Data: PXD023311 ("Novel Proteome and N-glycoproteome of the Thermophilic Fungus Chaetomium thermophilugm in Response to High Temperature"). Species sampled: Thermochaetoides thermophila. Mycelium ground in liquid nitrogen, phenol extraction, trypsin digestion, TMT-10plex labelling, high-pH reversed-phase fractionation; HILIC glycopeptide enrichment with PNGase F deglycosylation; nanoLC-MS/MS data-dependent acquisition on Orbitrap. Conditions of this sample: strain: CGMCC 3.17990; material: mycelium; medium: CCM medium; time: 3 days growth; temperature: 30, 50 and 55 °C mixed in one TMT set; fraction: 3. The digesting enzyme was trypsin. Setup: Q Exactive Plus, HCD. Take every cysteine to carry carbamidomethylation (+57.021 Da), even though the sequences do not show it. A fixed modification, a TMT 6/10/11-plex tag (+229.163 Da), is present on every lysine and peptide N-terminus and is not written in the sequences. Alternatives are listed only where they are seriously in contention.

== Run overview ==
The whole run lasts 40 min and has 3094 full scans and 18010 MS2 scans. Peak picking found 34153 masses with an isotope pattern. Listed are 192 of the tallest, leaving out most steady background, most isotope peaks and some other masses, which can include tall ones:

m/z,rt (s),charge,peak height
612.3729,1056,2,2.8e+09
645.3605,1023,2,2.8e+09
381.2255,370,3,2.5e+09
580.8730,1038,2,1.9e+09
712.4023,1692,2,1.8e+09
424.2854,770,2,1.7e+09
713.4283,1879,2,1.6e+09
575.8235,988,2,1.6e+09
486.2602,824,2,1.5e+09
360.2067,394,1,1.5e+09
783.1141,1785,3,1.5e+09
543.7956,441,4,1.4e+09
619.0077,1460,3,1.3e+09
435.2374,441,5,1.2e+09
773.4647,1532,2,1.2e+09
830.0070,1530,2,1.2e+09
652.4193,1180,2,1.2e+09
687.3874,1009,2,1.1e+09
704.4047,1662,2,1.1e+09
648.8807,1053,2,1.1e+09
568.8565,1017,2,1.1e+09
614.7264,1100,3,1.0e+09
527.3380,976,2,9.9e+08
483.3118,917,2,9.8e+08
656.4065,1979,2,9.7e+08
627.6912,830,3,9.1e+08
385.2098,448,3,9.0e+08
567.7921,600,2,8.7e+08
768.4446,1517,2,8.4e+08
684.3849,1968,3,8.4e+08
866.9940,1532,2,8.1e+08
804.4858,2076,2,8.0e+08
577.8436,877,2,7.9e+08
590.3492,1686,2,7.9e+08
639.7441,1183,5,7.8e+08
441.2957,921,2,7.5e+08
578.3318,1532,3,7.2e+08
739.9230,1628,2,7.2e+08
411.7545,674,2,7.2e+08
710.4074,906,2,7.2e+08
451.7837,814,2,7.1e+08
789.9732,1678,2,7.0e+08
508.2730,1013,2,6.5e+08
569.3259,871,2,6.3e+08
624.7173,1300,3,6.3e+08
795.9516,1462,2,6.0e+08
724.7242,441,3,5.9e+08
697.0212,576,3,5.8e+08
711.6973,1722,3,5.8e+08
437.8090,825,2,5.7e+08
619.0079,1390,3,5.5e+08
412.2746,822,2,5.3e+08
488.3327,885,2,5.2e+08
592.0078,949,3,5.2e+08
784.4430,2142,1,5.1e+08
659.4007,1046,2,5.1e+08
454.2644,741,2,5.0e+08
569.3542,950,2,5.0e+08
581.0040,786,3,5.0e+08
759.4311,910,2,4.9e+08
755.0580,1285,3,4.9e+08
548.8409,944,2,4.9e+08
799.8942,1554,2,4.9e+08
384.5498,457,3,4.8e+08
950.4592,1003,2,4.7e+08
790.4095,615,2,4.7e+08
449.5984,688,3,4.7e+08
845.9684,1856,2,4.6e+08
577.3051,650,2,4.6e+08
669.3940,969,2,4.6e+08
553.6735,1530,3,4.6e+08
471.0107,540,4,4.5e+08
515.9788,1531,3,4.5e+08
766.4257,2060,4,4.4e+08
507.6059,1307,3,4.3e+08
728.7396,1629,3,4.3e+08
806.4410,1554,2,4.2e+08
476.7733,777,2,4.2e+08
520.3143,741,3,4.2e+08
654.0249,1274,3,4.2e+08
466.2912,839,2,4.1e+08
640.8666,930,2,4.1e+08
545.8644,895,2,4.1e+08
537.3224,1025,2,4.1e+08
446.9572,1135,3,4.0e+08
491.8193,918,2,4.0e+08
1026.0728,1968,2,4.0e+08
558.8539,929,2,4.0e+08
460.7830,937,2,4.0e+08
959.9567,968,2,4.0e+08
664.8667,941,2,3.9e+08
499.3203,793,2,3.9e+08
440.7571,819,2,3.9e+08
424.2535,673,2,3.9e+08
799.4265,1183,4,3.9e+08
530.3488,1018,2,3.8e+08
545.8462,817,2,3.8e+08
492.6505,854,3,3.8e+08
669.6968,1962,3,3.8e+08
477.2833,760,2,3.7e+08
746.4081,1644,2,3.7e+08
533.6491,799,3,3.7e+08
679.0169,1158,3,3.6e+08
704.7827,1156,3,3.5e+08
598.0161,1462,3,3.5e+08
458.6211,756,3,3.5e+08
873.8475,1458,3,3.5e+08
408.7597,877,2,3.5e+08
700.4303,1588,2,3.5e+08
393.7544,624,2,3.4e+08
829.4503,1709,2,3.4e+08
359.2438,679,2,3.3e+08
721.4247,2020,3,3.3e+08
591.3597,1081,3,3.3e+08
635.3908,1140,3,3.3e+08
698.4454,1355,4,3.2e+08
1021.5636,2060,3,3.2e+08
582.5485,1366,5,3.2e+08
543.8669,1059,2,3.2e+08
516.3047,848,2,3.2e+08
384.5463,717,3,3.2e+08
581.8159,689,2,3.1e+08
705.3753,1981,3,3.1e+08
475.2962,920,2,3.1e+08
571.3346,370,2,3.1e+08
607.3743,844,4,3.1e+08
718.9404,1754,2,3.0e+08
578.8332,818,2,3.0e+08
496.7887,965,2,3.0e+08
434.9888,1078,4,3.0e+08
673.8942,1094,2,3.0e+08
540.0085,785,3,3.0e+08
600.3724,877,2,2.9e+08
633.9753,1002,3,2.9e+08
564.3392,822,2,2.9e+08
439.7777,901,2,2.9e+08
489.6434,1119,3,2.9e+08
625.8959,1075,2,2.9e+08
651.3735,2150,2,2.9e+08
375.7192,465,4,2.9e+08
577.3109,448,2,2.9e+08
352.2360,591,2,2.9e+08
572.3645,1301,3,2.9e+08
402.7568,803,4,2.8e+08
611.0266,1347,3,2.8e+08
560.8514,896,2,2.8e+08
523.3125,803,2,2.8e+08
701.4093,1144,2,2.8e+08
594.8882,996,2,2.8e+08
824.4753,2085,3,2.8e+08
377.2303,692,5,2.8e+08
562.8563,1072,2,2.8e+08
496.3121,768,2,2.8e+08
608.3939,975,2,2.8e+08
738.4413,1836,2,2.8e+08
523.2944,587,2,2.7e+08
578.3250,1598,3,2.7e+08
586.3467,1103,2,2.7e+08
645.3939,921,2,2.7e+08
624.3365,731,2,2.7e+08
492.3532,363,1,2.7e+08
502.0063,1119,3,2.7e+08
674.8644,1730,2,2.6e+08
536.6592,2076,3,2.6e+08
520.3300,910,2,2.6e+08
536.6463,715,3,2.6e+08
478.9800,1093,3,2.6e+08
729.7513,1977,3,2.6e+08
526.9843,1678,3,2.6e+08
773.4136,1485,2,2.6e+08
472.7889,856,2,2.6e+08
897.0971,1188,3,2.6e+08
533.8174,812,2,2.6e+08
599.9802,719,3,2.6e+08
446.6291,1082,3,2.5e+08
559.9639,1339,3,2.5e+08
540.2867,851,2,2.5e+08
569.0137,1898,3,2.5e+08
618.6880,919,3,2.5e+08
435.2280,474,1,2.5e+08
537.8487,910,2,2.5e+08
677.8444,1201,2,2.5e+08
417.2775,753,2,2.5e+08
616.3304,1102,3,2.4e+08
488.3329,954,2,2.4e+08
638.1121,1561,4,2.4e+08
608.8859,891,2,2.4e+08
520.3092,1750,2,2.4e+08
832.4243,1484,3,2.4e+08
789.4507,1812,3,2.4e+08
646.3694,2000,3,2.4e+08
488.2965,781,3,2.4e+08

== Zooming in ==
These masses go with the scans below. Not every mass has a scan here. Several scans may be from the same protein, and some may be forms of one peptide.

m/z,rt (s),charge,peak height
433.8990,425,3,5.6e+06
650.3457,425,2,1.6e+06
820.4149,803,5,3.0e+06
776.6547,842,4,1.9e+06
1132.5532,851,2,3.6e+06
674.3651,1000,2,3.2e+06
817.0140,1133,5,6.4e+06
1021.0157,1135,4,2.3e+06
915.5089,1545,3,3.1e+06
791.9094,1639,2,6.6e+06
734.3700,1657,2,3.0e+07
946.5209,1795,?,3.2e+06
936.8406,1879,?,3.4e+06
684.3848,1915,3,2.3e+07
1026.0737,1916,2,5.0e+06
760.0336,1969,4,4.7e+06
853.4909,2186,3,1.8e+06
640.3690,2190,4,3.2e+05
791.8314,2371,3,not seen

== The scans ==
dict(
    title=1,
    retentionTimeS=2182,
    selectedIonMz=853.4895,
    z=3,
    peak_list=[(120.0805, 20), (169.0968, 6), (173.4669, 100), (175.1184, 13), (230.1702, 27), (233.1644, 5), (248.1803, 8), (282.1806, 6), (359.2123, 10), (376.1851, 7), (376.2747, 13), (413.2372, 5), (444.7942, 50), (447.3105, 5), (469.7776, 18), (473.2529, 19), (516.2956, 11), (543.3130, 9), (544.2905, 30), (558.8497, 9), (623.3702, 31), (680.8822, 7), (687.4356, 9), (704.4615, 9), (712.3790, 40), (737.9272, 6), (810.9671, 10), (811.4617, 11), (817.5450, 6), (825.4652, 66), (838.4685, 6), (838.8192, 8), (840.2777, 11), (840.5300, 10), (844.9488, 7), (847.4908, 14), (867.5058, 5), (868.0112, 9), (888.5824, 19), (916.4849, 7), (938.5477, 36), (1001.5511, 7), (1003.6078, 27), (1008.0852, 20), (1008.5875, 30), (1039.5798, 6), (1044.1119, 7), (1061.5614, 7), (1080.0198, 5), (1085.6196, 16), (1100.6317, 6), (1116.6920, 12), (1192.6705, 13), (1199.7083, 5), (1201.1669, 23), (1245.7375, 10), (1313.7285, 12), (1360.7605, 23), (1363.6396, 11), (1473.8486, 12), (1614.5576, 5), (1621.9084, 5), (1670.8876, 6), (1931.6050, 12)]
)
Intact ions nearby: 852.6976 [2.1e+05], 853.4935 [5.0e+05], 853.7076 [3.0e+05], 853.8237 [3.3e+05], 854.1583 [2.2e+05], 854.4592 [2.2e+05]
Assigned peaks: immonium F (120.0805), int AP (169.0968), y1 (175.1184), intact tag (230.1702), int PAI (282.1806), b1 (359.2123), int FID (376.1851), int IDAI (413.2372), y6²⁺ (444.7942), b2 (473.2529), a3 (516.2956), b3 (544.2905), y8²⁺ (558.8497), y9²⁺ (623.3702), y10²⁺ (680.8822), y4-NH3 (687.4356), y4 (704.4615), b5 (712.3790), y12²⁺ (810.9671), y12²⁺ iso1 (811.4617), y5 (817.5450), b6 (825.4652), p-H2O³⁺ (847.4908), y13²⁺ (867.5058), y13²⁺ iso1 (868.0112), y6 (888.5824), b7 (938.5477), y7 (1003.6078), y16²⁺ (1008.0852), y16²⁺ iso1 (1008.5875), b8 (1085.6196), y18²⁺ (1100.6317), y8 (1116.6920), b18²⁺ (1192.6705), y9 (1245.7375), b10 (1313.7285), y10 (1360.7605), y11 (1473.8486), b13 (1670.8876)
Possible peptides:
- ENAPAIIFIDEIDAIATKR: firm

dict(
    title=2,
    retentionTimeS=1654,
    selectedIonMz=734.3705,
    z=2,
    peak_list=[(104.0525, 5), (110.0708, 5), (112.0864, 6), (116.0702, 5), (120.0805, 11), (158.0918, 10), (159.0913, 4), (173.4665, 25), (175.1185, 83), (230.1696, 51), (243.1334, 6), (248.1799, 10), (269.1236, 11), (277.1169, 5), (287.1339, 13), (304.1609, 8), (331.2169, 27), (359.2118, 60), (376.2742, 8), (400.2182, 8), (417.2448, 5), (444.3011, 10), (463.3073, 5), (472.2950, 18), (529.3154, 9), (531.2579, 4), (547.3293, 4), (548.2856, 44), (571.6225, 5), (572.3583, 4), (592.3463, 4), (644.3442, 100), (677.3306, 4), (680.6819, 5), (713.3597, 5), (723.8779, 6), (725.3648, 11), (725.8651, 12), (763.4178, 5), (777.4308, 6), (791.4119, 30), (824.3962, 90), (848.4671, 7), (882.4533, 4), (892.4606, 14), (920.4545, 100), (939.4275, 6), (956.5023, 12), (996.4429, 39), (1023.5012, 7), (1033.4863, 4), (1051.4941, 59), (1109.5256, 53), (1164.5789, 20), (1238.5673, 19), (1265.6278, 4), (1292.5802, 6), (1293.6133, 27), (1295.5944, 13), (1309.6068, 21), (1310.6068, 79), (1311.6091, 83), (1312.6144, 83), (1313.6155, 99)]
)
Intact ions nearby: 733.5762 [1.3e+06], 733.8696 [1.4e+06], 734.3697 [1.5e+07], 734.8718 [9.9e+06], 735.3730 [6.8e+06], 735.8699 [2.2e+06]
Assigned peaks: immonium M (104.0525), immonium R-NH3 (112.0864), immonium F (120.0805), y1-NH3 (158.0918), y1 (175.1185), intact tag (230.1696), int LE (243.1334), int FE (277.1169), y2-NH3 (287.1339), y2 (304.1609), a1 (331.2169), b1 (359.2118), y3-NH3 (400.2182), y3 (417.2448), a2 (444.3011), b2 (472.2950), b3 (529.3154), y4-NH3 (531.2579), y4 (548.2856), b4 (644.3442), y5 (677.3306), p-H2O²⁺ (725.3648), p-H2O²⁺ iso1 (725.8651), a5 (763.4178), b5 (791.4119), y6 (824.3962), a6 (892.4606), b6 (920.4545), y7 (939.4275), y8 (996.4429), a7 (1023.5012), b7-H2O (1033.4863), b7 (1051.4941), y9 (1109.5256), b8 (1164.5789), a9 (1265.6278), b9 (1293.6133)
Possible peptides:
- EIGDFEMLER: firm

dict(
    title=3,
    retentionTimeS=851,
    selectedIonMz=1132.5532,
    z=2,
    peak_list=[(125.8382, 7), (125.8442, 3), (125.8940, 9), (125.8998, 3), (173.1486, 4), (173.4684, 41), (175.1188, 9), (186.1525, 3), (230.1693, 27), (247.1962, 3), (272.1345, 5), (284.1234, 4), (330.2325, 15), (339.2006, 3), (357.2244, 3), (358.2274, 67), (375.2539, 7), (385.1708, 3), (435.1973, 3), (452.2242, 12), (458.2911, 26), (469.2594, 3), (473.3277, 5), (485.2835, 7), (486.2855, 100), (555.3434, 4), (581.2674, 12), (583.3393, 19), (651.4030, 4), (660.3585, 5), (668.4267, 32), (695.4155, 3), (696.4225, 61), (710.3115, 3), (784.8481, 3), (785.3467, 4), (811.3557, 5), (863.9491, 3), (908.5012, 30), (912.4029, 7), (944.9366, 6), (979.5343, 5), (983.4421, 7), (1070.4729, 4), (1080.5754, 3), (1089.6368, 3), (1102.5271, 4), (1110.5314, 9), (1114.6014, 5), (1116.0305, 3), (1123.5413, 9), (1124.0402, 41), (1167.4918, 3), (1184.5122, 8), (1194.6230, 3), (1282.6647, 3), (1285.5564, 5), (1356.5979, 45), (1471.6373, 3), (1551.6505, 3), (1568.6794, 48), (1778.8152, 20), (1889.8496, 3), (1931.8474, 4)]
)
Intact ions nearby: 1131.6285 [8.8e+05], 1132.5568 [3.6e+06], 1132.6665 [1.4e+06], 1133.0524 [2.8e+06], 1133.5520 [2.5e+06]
Assigned peaks: y1 (175.1188), intact tag (230.1693), y2-NH3 (272.1345), int PDA (284.1234), a1 (330.2325), int QPI (339.2006), b1 (358.2274), int PDAT (385.1708), y3-NH3 (435.1973), y3 (452.2242), a2 (458.2911), b2-NH3 (469.2594), b2 (486.2855), a3 (555.3434), y4 (581.2674), b3 (583.3393), a4 (668.4267), b4 (696.4225), y5 (710.3115), y14²⁺ (784.8481), y14²⁺ iso1 (785.3467), y6 (811.3557), b6 (908.5012), y7 (912.4029), y17-H2O²⁺ (944.9366), b7 (979.5343), y8 (983.4421), y9 (1070.4729), b8 (1080.5754), p-H2O²⁺ (1123.5413), p-NH3²⁺ (1124.0402), y10-NH3 (1167.4918), y10 (1184.5122), b9 (1194.6230), y11 (1285.5564), y12 (1356.5979), y13 (1471.6373), y14-NH3 (1551.6505), y14 (1568.6794), y16 (1778.8152), y17-NH3 (1889.8496)
Possible peptides:
- QQPIPDATNSATTEEYNR: firm

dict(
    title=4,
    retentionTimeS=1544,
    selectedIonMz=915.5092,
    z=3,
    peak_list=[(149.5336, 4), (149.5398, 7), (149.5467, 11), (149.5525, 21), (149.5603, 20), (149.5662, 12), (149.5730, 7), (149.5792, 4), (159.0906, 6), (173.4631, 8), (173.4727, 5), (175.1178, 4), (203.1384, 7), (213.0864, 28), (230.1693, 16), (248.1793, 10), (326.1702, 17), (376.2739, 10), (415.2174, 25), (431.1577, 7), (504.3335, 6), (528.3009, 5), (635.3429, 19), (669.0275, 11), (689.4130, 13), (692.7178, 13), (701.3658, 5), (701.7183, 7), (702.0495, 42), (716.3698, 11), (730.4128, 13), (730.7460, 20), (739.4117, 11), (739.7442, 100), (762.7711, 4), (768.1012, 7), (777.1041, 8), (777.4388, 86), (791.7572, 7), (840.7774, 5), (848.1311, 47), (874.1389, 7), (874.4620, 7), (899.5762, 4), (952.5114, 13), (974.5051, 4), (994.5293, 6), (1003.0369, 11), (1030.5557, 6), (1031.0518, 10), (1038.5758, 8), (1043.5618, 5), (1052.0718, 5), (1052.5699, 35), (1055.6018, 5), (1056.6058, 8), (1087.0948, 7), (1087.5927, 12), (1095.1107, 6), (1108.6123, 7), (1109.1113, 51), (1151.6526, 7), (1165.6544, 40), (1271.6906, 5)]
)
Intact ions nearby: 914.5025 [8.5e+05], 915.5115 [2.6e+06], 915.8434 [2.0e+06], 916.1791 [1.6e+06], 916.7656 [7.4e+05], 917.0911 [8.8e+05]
Assigned peaks: y2 (203.1384), intact tag (230.1693), int IPD (326.1702), y4 (415.2174), y5 (528.3009), b4 (701.3658), b8²⁺ (716.3698), b10²⁺ (952.5114), b11-NH3²⁺ (994.5293), b11²⁺ (1003.0369), b12-H2O²⁺ (1043.5618), b12²⁺ (1052.5699), y15²⁺ (1087.0948), y15²⁺ iso1 (1087.5927), b13²⁺ (1109.1113), b14²⁺ (1165.6544), b16²⁺ (1271.6906)
Possible peptides:
- ENVEEEKDKDTVIIPDLA: firm

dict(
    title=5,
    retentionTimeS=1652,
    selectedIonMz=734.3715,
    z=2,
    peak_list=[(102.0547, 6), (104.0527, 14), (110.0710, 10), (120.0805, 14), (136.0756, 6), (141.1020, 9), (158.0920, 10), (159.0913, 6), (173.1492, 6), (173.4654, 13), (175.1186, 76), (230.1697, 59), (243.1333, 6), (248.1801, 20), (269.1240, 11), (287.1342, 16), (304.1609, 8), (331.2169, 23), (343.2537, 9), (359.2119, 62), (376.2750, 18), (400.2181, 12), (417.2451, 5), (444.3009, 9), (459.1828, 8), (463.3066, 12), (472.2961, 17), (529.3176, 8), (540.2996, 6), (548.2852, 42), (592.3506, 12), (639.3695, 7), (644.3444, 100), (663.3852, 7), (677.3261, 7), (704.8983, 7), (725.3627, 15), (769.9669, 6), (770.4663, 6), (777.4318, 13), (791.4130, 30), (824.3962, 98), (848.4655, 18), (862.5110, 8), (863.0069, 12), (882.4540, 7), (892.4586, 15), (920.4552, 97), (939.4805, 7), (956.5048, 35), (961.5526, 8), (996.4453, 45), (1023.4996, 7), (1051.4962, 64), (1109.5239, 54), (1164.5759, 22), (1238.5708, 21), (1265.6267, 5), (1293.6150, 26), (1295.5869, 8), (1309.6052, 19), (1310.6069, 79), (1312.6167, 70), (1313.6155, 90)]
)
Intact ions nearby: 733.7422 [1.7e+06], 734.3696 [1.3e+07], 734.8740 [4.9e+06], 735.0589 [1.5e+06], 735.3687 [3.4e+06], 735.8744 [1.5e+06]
Same precursor as scan 2 and at about the same time. Recurring here: that scan's y1, y2, y3, y4, y5, y6, y8 and y9.
Assigned peaks: immonium E (102.0547), immonium M (104.0527), immonium F (120.0805), y1-NH3 (158.0920), y1 (175.1186), intact tag (230.1697), int LE (243.1333), y2-NH3 (287.1342), y2 (304.1609), a1 (331.2169), b1 (359.2119), y3-NH3 (400.2181), y3 (417.2451), a2 (444.3009), b2 (472.2961), b3 (529.3176), y4 (548.2852), b4 (644.3444), y5 (677.3261), p-H2O²⁺ (725.3627), b5 (791.4130), y6 (824.3962), a6 (892.4586), b6 (920.4552), y8 (996.4453), a7 (1023.4996), b7 (1051.4962), y9 (1109.5239), b8 (1164.5759), a9 (1265.6267), b9 (1293.6150)
Possible peptides:
- EIGDFEMLER: firm

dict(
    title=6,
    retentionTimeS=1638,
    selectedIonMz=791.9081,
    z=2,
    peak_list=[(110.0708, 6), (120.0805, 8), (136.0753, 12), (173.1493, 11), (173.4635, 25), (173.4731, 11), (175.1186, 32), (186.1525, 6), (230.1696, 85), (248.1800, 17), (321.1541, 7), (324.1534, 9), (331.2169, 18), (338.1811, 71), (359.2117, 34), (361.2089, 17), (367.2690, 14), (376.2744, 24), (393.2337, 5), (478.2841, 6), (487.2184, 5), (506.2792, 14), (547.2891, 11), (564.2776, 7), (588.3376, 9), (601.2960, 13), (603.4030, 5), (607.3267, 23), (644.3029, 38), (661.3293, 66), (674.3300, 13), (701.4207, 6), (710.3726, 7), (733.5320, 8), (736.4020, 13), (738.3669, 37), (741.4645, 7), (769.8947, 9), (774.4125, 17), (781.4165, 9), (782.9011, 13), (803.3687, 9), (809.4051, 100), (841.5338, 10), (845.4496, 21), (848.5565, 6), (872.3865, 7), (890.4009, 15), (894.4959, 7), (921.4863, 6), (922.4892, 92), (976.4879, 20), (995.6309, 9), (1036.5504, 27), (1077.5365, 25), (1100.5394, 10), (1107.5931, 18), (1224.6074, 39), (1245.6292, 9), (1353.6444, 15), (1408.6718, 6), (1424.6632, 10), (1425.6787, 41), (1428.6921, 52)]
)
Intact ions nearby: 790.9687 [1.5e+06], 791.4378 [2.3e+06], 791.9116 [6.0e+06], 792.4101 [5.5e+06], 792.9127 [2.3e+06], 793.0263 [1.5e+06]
Assigned peaks: immonium F (120.0805), immonium Y (136.0753), y1 (175.1186), intact tag (230.1696), y2-NH3 (321.1541), int PPE (324.1534), a1 (331.2169), y2 (338.1811), b1 (359.2117), a2 (478.2841), int PPEY (487.2184), b2 (506.2792), y4 (564.2776), b3 (607.3267), y5-NH3 (644.3029), y5 (661.3293), a4 (710.3726), b4 (738.3669), y6 (774.4125), p-H2O²⁺ (782.9011), b5 (809.4051), y7 (845.4496), a6 (894.4959), b6 (922.4892), y8 (976.4879), y9 (1077.5365), y10 (1224.6074), b9 (1245.6292)
Possible peptides:
- EFTMALPPEYR: firm

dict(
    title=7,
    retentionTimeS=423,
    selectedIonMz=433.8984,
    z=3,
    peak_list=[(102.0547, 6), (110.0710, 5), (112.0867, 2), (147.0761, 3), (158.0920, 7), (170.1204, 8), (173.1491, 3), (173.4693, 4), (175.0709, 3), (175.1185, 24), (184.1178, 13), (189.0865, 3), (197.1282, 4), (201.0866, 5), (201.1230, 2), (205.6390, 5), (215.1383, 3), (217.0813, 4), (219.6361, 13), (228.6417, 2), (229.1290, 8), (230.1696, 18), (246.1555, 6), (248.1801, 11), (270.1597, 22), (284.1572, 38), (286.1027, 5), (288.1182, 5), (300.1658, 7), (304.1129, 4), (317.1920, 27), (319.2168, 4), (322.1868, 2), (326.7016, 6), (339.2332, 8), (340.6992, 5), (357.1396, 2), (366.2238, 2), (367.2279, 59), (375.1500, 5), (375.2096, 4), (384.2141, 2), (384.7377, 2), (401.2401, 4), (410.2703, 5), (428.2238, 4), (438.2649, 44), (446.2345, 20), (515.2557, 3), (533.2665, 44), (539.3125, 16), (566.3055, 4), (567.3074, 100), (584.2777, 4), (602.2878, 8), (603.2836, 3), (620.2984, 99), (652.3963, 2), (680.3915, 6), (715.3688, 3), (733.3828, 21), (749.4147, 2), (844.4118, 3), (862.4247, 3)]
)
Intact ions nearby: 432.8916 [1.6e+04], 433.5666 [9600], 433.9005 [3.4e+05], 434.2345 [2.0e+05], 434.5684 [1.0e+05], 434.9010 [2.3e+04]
Assigned peaks: immonium E (102.0547), immonium H (110.0710), immonium R-NH3 (112.0867), int SS-CO (147.0761), y1-NH3 (158.0920), int SS (175.0709), y1 (175.1185), b1²⁺ (184.1178), int SE-CO (189.0865), int AE (201.0866), int IS (201.1230), int SE (217.0813), b2²⁺ (219.6361), y2-NH3 (229.1290), intact tag (230.1696), y2 (246.1555), b3²⁺ (284.1572), int SSE-H2O (286.1027), int SEA (288.1182), y3-NH3 (300.1658), int SSE (304.1129), y3 (317.1920), a1 (339.2332), b4²⁺ (340.6992), b1 (367.2279), int SSEA (375.1500), b5-H2O²⁺ (375.2096), b5²⁺ (384.2141), a2 (410.2703), p-NH3³⁺ (428.2238), b2 (438.2649), y4 (446.2345), y5-H2O (515.2557), y5 (533.2665), a3 (539.3125), b3 (567.3074), y6-H2O (602.2878), y6 (620.2984), a4 (652.3963), b4 (680.3915), y7-H2O (715.3688), y7 (733.3828), b5-H2O (749.4147), y8-H2O (844.4118), y8 (862.4247)
Possible peptides:
- HAEISSEAAR: firm

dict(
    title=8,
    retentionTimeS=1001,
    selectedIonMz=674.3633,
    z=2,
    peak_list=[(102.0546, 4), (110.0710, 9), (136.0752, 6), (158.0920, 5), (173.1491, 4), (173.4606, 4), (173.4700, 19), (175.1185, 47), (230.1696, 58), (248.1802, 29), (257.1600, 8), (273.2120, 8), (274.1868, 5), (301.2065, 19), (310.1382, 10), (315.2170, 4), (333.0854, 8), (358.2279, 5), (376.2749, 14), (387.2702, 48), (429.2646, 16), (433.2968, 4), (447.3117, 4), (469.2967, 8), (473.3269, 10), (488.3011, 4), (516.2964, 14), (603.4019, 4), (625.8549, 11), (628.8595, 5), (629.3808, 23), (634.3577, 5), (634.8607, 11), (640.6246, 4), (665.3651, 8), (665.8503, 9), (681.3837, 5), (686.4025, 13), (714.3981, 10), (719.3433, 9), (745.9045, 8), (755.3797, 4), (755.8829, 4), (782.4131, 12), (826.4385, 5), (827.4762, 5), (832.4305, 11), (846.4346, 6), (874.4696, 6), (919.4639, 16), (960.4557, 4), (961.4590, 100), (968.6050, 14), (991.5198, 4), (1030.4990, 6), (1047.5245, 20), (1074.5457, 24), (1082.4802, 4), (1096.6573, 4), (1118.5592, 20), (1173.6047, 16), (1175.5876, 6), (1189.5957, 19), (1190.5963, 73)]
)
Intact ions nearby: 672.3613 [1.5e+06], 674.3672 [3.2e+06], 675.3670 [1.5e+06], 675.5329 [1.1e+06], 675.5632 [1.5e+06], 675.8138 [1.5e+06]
Assigned peaks: y1-NH3 (158.0920), y1 (175.1185), intact tag (230.1696), y2-NH3 (257.1600), a1 (273.2120), y2 (274.1868), b1 (301.2065), int GCD (333.0854), y3 (387.2702), b2 (429.2646), a3 (488.3011), b3 (516.2964), b4 (629.3808), p-H2O²⁺ (665.3651), p-NH3²⁺ (665.8503), b5 (686.4025), y6 (719.3433), y7 (832.4305), b6 (846.4346), y8 (919.4639), b7 (961.4590), y9-NH3 (1030.4990), y9 (1047.5245), b8 (1074.5457), b9 (1173.6047)
Possible peptides:
- AQSLGCDIVR: firm

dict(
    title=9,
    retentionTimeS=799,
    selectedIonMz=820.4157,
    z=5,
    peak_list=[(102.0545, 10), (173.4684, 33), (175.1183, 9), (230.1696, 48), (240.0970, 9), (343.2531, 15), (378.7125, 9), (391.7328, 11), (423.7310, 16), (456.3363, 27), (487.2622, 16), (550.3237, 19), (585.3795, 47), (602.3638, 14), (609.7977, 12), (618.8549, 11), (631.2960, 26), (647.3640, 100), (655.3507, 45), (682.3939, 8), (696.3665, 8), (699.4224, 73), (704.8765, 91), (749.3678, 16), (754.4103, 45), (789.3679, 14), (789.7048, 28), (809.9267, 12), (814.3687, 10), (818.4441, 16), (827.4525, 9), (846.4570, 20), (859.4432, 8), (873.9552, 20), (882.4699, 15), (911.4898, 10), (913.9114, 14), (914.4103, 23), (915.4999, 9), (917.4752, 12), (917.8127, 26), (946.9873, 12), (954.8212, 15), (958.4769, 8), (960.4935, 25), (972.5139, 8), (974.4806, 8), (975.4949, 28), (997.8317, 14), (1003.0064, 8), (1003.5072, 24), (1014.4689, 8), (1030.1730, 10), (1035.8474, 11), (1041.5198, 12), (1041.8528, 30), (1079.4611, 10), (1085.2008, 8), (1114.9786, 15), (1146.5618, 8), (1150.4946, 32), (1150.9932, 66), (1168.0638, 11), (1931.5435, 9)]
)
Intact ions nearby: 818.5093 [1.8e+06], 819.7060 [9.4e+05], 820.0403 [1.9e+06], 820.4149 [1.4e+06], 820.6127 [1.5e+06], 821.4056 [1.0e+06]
Assigned peaks: immonium E (102.0545), y1 (175.1183), intact tag (230.1696), b1 (343.2531), b2 (456.3363), y5 (487.2622), y9²⁺ (550.3237), b3 (585.3795), y10²⁺ (618.8549), y11²⁺ (647.3640), y7 (655.3507), b4-NH3 (682.3939), y12-NH3²⁺ (696.3665), b4 (699.4224), y12²⁺ (704.8765), y13²⁺ (754.4103), y14-NH3²⁺ (809.9267), y14²⁺ (818.4441), b5 (846.4570), y15-NH3²⁺ (873.9552), y15²⁺ (882.4699), y21³⁺ (917.4752), y21³⁺ iso1 (917.8127), y16²⁺ (946.9873), b6-NH3 (958.4769), y22³⁺ (960.4935), b12²⁺ (974.4806), b6 (975.4949), y23³⁺ (1003.5072), y24³⁺ (1041.5198), y24³⁺ iso1 (1041.8528)
Possible peptides:
- LLENM(+15.99)ENEEENKEQEQQVN(+0.98)GHSKPAPAGSR as its M+1 isotope: good

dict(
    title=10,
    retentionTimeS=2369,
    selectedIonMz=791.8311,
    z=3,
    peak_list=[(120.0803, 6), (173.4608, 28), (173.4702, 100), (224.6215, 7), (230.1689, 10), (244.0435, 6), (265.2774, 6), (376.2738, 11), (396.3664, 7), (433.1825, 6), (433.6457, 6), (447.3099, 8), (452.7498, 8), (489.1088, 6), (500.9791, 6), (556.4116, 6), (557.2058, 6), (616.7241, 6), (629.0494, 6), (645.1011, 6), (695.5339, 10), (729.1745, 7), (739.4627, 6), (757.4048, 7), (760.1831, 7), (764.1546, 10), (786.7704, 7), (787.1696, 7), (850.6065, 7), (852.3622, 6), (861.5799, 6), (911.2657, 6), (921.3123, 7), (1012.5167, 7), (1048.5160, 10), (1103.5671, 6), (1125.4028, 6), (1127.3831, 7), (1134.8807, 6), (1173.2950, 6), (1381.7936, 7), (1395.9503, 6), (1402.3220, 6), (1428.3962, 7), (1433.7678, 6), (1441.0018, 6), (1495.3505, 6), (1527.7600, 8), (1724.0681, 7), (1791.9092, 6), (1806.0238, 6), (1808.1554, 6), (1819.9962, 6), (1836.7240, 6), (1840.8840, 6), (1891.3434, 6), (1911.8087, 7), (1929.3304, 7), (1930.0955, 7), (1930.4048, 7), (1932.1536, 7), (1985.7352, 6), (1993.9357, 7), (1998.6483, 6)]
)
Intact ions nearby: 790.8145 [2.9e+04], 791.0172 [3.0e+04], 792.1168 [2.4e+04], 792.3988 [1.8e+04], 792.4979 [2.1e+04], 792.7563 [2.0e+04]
Assigned peaks: nothing assigned
Possible peptides: none found

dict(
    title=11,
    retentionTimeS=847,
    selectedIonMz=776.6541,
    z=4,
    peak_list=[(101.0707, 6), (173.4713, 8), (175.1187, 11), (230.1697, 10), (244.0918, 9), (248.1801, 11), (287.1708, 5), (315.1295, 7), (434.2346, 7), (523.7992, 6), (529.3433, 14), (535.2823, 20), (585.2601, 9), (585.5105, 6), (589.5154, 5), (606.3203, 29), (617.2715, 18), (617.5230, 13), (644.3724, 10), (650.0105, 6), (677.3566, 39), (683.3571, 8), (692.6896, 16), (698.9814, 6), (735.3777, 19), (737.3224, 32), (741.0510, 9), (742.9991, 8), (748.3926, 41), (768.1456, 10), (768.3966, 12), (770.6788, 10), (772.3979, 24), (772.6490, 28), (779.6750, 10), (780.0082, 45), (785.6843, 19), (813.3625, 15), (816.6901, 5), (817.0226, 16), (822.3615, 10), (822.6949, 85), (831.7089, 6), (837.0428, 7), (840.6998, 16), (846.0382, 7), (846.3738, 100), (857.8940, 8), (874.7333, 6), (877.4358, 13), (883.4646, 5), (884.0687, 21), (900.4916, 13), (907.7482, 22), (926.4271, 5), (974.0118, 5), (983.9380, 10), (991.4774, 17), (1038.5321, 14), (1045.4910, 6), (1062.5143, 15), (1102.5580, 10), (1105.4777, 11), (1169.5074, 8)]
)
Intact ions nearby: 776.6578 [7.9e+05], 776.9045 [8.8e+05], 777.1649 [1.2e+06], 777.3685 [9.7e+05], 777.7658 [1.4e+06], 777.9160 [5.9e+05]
Assigned peaks: immonium Q (101.0707), y1 (175.1187), intact tag (230.1697), b5²⁺ (523.7992), y5 (529.3433), y6 (644.3724), b15³⁺ (692.6896), b16³⁺ (735.3777), p-NH3⁴⁺ (772.3979), p-NH3⁴⁺ iso1 (772.6490), y8-NH3 (883.4646), y8 (900.4916), b14²⁺ (974.0118), b15²⁺ (1038.5321), b16²⁺ (1102.5580)
Possible peptides:
- KSEQDALRGETGSEEQQQDGALIR: good

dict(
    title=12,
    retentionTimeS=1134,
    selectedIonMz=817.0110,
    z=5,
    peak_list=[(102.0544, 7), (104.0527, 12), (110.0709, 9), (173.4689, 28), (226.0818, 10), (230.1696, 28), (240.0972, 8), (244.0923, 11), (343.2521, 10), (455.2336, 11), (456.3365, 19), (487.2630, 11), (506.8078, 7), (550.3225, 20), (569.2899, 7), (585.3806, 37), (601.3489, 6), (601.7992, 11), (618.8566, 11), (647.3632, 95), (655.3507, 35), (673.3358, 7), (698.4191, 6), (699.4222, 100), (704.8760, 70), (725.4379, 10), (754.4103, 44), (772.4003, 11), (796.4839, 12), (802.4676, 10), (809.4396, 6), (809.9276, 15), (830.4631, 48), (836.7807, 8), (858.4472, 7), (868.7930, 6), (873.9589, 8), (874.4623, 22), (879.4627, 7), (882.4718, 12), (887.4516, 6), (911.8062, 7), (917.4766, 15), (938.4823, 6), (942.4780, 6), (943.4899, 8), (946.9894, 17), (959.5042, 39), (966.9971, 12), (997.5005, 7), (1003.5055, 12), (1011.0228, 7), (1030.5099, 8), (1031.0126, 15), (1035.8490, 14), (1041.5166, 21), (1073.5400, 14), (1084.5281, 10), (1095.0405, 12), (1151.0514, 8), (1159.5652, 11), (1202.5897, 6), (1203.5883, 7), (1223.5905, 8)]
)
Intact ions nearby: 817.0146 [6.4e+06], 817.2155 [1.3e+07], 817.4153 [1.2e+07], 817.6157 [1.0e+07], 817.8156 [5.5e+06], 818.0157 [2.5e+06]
Assigned peaks: immonium E (102.0544), immonium M (104.0527), immonium H (110.0709), int EN-H2O (226.0818), intact tag (230.1696), int EN (244.0923), b1 (343.2521), b2 (456.3365), y5 (487.2630), y8²⁺ (506.8078), y9²⁺ (550.3225), b3 (585.3806), int ENK (601.3489), y10²⁺ (618.8566), y11²⁺ (647.3632), y7 (655.3507), b4 (699.4222), y12²⁺ (704.8760), y13²⁺ (754.4103), a5 (802.4676), y14-H2O²⁺ (809.4396), y14-NH3²⁺ (809.9276), b5 (830.4631), y15-NH3²⁺ (873.9589), y20³⁺ (874.4623), y15²⁺ (882.4718), y21³⁺ (917.4766), y16-NH3²⁺ (938.4823), b6-NH3 (942.4780), y16²⁺ (946.9894), b6 (959.5042), y23³⁺ (1003.5055), y17²⁺ (1011.0228), b13²⁺ (1031.0126), y24³⁺ (1041.5166), b7 (1073.5400), y25³⁺ (1084.5281), b14²⁺ (1095.0405), b15-NH3²⁺ (1151.0514), b15²⁺ (1159.5652), b8 (1202.5897), b8 iso1 (1203.5883), b16²⁺ (1223.5905)
Possible peptides:
- LLENMENEEENKEQEQQVN(+0.98)GHSKPAPAGSR: firm

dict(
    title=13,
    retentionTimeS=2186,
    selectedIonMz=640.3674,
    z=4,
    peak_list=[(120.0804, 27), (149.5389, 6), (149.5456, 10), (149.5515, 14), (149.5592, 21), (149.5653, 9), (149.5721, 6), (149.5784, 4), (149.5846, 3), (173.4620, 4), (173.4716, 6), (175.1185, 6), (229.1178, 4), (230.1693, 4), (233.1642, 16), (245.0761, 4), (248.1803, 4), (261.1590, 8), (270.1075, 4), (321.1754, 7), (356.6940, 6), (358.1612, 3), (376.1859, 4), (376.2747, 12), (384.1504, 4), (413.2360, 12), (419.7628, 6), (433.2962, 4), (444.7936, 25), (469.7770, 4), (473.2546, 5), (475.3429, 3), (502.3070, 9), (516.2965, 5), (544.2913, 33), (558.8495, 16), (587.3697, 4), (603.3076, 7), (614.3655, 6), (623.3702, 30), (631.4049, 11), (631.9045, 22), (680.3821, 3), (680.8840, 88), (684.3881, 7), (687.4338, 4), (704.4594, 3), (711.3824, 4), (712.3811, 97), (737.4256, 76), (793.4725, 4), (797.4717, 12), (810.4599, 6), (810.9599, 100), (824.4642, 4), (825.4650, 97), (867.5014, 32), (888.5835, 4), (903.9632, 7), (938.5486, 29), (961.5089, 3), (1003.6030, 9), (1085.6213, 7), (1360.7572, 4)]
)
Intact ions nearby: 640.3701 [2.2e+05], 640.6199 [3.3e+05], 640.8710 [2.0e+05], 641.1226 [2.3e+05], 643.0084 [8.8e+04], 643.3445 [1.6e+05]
Same neutral mass as scan 1, in a different charge state and at about the same time. Shared peaks include scan 1's y6²⁺, y7, y8²⁺, y9²⁺, y10, y10²⁺, y12²⁺ and y13²⁺.
Assigned peaks: immonium F (120.0804), y1 (175.1185), int ID (229.1178), intact tag (230.1693), int IF-CO (233.1642), int DE (245.0761), int IF (261.1590), int IDE (358.1612), int FID (376.1859), int IDAI (413.2360), y6²⁺ (444.7936), b2 (473.2546), y7²⁺ (502.3070), a3 (516.2965), b3 (544.2913), y8²⁺ (558.8495), y9-H2O²⁺ (614.3655), y9²⁺ (623.3702), y10²⁺ (680.8840), a5 (684.3881), y4-NH3 (687.4338), y4 (704.4594), b5 (712.3811), y11²⁺ (737.4256), a6 (797.4717), y12²⁺ (810.9599), b6 (825.4650), y13²⁺ (867.5014), y6 (888.5835), b7 (938.5486), y7 (1003.6030), b8 (1085.6213), y10 (1360.7572)
Possible peptides:
- ENAPAIIFIDEIDAIATKR: firm

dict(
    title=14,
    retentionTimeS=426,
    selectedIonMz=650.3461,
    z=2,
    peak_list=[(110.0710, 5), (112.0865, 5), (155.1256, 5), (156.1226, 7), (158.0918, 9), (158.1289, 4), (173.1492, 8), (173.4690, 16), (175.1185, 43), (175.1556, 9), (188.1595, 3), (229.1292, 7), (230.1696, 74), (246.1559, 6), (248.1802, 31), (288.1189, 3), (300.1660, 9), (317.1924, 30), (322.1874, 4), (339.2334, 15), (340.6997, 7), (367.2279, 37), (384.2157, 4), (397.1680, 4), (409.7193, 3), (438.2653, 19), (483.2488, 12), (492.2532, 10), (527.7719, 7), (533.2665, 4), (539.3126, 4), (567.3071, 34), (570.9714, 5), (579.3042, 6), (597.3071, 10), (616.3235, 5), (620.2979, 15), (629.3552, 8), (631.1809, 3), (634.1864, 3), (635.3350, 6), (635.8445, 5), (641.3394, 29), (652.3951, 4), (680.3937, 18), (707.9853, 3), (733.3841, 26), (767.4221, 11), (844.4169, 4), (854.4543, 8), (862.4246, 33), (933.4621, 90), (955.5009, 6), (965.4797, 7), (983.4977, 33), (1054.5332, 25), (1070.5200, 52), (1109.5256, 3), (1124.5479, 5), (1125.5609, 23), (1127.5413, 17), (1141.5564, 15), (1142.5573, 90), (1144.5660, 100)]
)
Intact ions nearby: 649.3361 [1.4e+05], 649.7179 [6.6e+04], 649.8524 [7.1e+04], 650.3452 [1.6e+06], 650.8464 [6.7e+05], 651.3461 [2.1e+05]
Same neutral mass as scan 7, in a different charge state and at about the same time. Recurring here: that scan's b5²⁺, y1, y2, y3, y5, y6, y7 and y8.
Assigned peaks: immonium H (110.0710), immonium R-NH3 (112.0865), y1-NH3 (158.0918), y1 (175.1185), y2-NH3 (229.1292), intact tag (230.1696), y2 (246.1559), int SEA (288.1189), y3-NH3 (300.1660), y3 (317.1924), a1 (339.2334), b1 (367.2279), b5²⁺ (384.2157), b2 (438.2653), b7-H2O²⁺ (483.2488), b7²⁺ (492.2532), b8²⁺ (527.7719), y5 (533.2665), a3 (539.3126), b3 (567.3071), y6 (620.2979), p-H2O²⁺ (641.3394), a4 (652.3951), b4 (680.3937), y7 (733.3841), b5 (767.4221), y8-H2O (844.4169), b6 (854.4543), y8 (862.4246), y9 (933.4621), a7 (955.5009), b7-H2O (965.4797), b7 (983.4977), b8 (1054.5332), b9 (1125.5609)
Possible peptides:
- HAEISSEAAR: firm

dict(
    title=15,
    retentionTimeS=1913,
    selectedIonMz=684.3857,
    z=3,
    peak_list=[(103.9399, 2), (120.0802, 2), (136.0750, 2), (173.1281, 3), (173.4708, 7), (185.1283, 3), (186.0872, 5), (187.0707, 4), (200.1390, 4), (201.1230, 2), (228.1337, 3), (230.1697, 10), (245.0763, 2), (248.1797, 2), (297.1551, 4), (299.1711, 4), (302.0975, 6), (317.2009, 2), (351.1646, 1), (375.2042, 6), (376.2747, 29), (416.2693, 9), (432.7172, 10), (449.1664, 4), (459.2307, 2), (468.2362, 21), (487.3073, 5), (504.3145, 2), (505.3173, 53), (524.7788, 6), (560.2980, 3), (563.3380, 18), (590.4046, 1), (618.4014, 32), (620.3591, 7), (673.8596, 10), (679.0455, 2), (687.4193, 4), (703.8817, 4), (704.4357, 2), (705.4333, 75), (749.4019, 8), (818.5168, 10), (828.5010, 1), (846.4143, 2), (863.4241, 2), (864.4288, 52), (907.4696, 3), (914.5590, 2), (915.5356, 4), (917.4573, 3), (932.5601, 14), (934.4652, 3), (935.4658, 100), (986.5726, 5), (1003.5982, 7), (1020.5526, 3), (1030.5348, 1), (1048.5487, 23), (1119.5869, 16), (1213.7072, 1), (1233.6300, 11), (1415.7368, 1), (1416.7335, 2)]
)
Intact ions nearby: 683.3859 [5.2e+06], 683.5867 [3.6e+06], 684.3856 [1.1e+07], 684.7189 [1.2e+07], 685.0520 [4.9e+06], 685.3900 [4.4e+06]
Assigned peaks: immonium F (120.0802), int LS-CO (173.1281), int AL (185.1283), int AN (186.0872), int GE (187.0707), int NL-CO (200.1390), int LS (201.1230), int NL (228.1337), intact tag (230.1697), int ED (245.0763), int LAN (299.1711), int GED (302.0975), b1 (317.2009), y1 (376.2747), b2 (416.2693), int FGED (449.1664), y2-H2O (487.3073), y2 (505.3173), b3 (563.3380), y3 (618.4014), b4 (620.3591), y4-H2O (687.4193), y4 (705.4333), b5 (749.4019), y5 (818.5168), b6-H2O (846.4143), b6 (864.4288), a7 (907.4696), y6-NH3 (915.5356), b7-H2O (917.4573), y6 (932.5601), b7 (935.4658), y7-NH3 (986.5726), y7 (1003.5982), a8 (1020.5526), b8-H2O (1030.5348), b8 (1048.5487), b9 (1119.5869), b10 (1233.6300), b12-H2O (1415.7368), b12-H2O iso1 (1416.7335)
Possible peptides:
- SVFGEDALANLSIEK: firm

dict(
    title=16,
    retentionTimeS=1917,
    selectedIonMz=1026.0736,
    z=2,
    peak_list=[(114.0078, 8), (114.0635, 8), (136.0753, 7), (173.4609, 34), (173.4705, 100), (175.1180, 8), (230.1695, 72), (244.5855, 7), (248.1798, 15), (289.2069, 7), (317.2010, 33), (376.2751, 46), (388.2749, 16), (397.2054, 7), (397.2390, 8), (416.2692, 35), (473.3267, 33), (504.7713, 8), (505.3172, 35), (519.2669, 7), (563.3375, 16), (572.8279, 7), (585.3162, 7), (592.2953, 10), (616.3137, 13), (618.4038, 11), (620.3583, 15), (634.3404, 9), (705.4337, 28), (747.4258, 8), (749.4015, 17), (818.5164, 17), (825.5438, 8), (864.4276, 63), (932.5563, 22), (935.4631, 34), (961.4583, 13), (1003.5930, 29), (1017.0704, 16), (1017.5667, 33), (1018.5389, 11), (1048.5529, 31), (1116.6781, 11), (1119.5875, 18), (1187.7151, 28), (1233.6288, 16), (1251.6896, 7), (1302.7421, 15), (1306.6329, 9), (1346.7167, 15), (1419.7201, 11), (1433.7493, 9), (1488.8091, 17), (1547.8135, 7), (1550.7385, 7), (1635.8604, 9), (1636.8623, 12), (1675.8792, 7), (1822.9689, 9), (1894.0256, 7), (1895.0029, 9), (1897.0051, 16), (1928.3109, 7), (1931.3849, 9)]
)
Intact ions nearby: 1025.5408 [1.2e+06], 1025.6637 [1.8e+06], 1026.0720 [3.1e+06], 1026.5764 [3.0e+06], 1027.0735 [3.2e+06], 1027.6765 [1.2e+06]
The same neutral mass as scan 15, in a different charge state and at about the same time. Recurring here: scan 15's b10, y1, y2, y3, y4, y5, y6 and y7.
Assigned peaks: intact tag (230.1695), a1 (289.2069), b1 (317.2010), y1 (376.2751), a2 (388.2749), b2 (416.2692), y2 (505.3172), b3 (563.3375), y3 (618.4038), b4 (620.3583), y4 (705.4337), b5 (749.4015), y5 (818.5164), b6 (864.4276), y6 (932.5563), b7 (935.4631), y7 (1003.5930), p-H2O²⁺ (1017.0704), p-NH3²⁺ (1017.5667), b8 (1048.5529), y8 (1116.6781), b9 (1119.5875), y9 (1187.7151), b10 (1233.6288), y10 (1302.7421), b11 (1346.7167), b12 (1433.7493), y12 (1488.8091), y13 (1635.8604), y13 iso1 (1636.8623), b14 (1675.8792)
Possible peptides:
- SVFGEDALANLSIEK: firm
Probable second peptide in the scan: SVSMLSNTTAIAEAWSR (2+), giving y1 (175.1180), y4 (519.2669), b4 (634.3404), b5 (747.4258), y12 (1306.6329), y13 (1419.7201)

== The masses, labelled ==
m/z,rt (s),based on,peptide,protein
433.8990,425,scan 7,HAEISSEAAR,Coatomer subunit beta (G0S6G7)
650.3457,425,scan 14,HAEISSEAAR,Coatomer subunit beta (G0S6G7)
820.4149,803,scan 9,LLENM(+15.99)ENEEENKEQEQQVN(+0.98)GHSKPAPAGSR as its M+1 isotope,Coatomer subunit beta (G0S6G7)
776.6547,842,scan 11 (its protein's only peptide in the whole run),KSEQDALRGETGSEEQQQDGALIR,Putative phosphoinositide binding protein (G0SDB4) (rests on one peptide)
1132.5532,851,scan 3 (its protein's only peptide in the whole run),QQPIPDATNSATTEEYNR,Galactokinase (G0S4K4) (rests on one peptide)
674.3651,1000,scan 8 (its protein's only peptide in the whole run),AQSLGCDIVR,Uncharacterized protein (G0S850) (rests on one peptide)
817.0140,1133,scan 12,LLENMENEEENKEQEQQVN(+0.98)GHSKPAPAGSR,Coatomer subunit beta (G0S6G7)
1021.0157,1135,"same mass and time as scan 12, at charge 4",LLENMENEEENKEQEQQVN(+0.98)GHSKPAPAGSR,Coatomer subunit beta (G0S6G7)
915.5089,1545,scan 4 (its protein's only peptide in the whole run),ENVEEEKDKDTVIIPDLA,ubiquitinyl hydrolase 1 (G0S2B2) (rests on one peptide)
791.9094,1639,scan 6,EFTMALPPEYR,Ubiquitin carboxyl-terminal hydrolase (G0SGY0)
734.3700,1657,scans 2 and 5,EIGDFEMLER,Ubiquitin carboxyl-terminal hydrolase (G0SGY0)
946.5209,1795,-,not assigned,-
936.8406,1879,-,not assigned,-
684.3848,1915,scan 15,SVFGEDALANLSIEK,Coatomer subunit beta (G0S6G7)
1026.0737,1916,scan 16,SVFGEDALANLSIEK,Coatomer subunit beta (G0S6G7)
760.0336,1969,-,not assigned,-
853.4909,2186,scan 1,ENAPAIIFIDEIDAIATKR,26S proteasome regulatory subunit 6B homolog (G0S283)
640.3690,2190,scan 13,ENAPAIIFIDEIDAIATKR,26S proteasome regulatory subunit 6B homolog (G0S283)
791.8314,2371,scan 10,not assigned,-

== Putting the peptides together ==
- Scans 2, 5 and 6: 2 peptides of Ubiquitin carboxyl-terminal hydrolase (CTHT_0067960, G0SGY0, Chaetomium thermophilum). These scans cover residues 130-140 and 249-258 of its 332 residues.
- Scans 7, 9, 12, 14, 15 and 16: 3 peptides of Coatomer subunit beta (CTHT_0034860, G0S6G7, Chaetomium thermophilum). These scans cover residues 491-520, 581-590 and 908-922 of its 959 residues.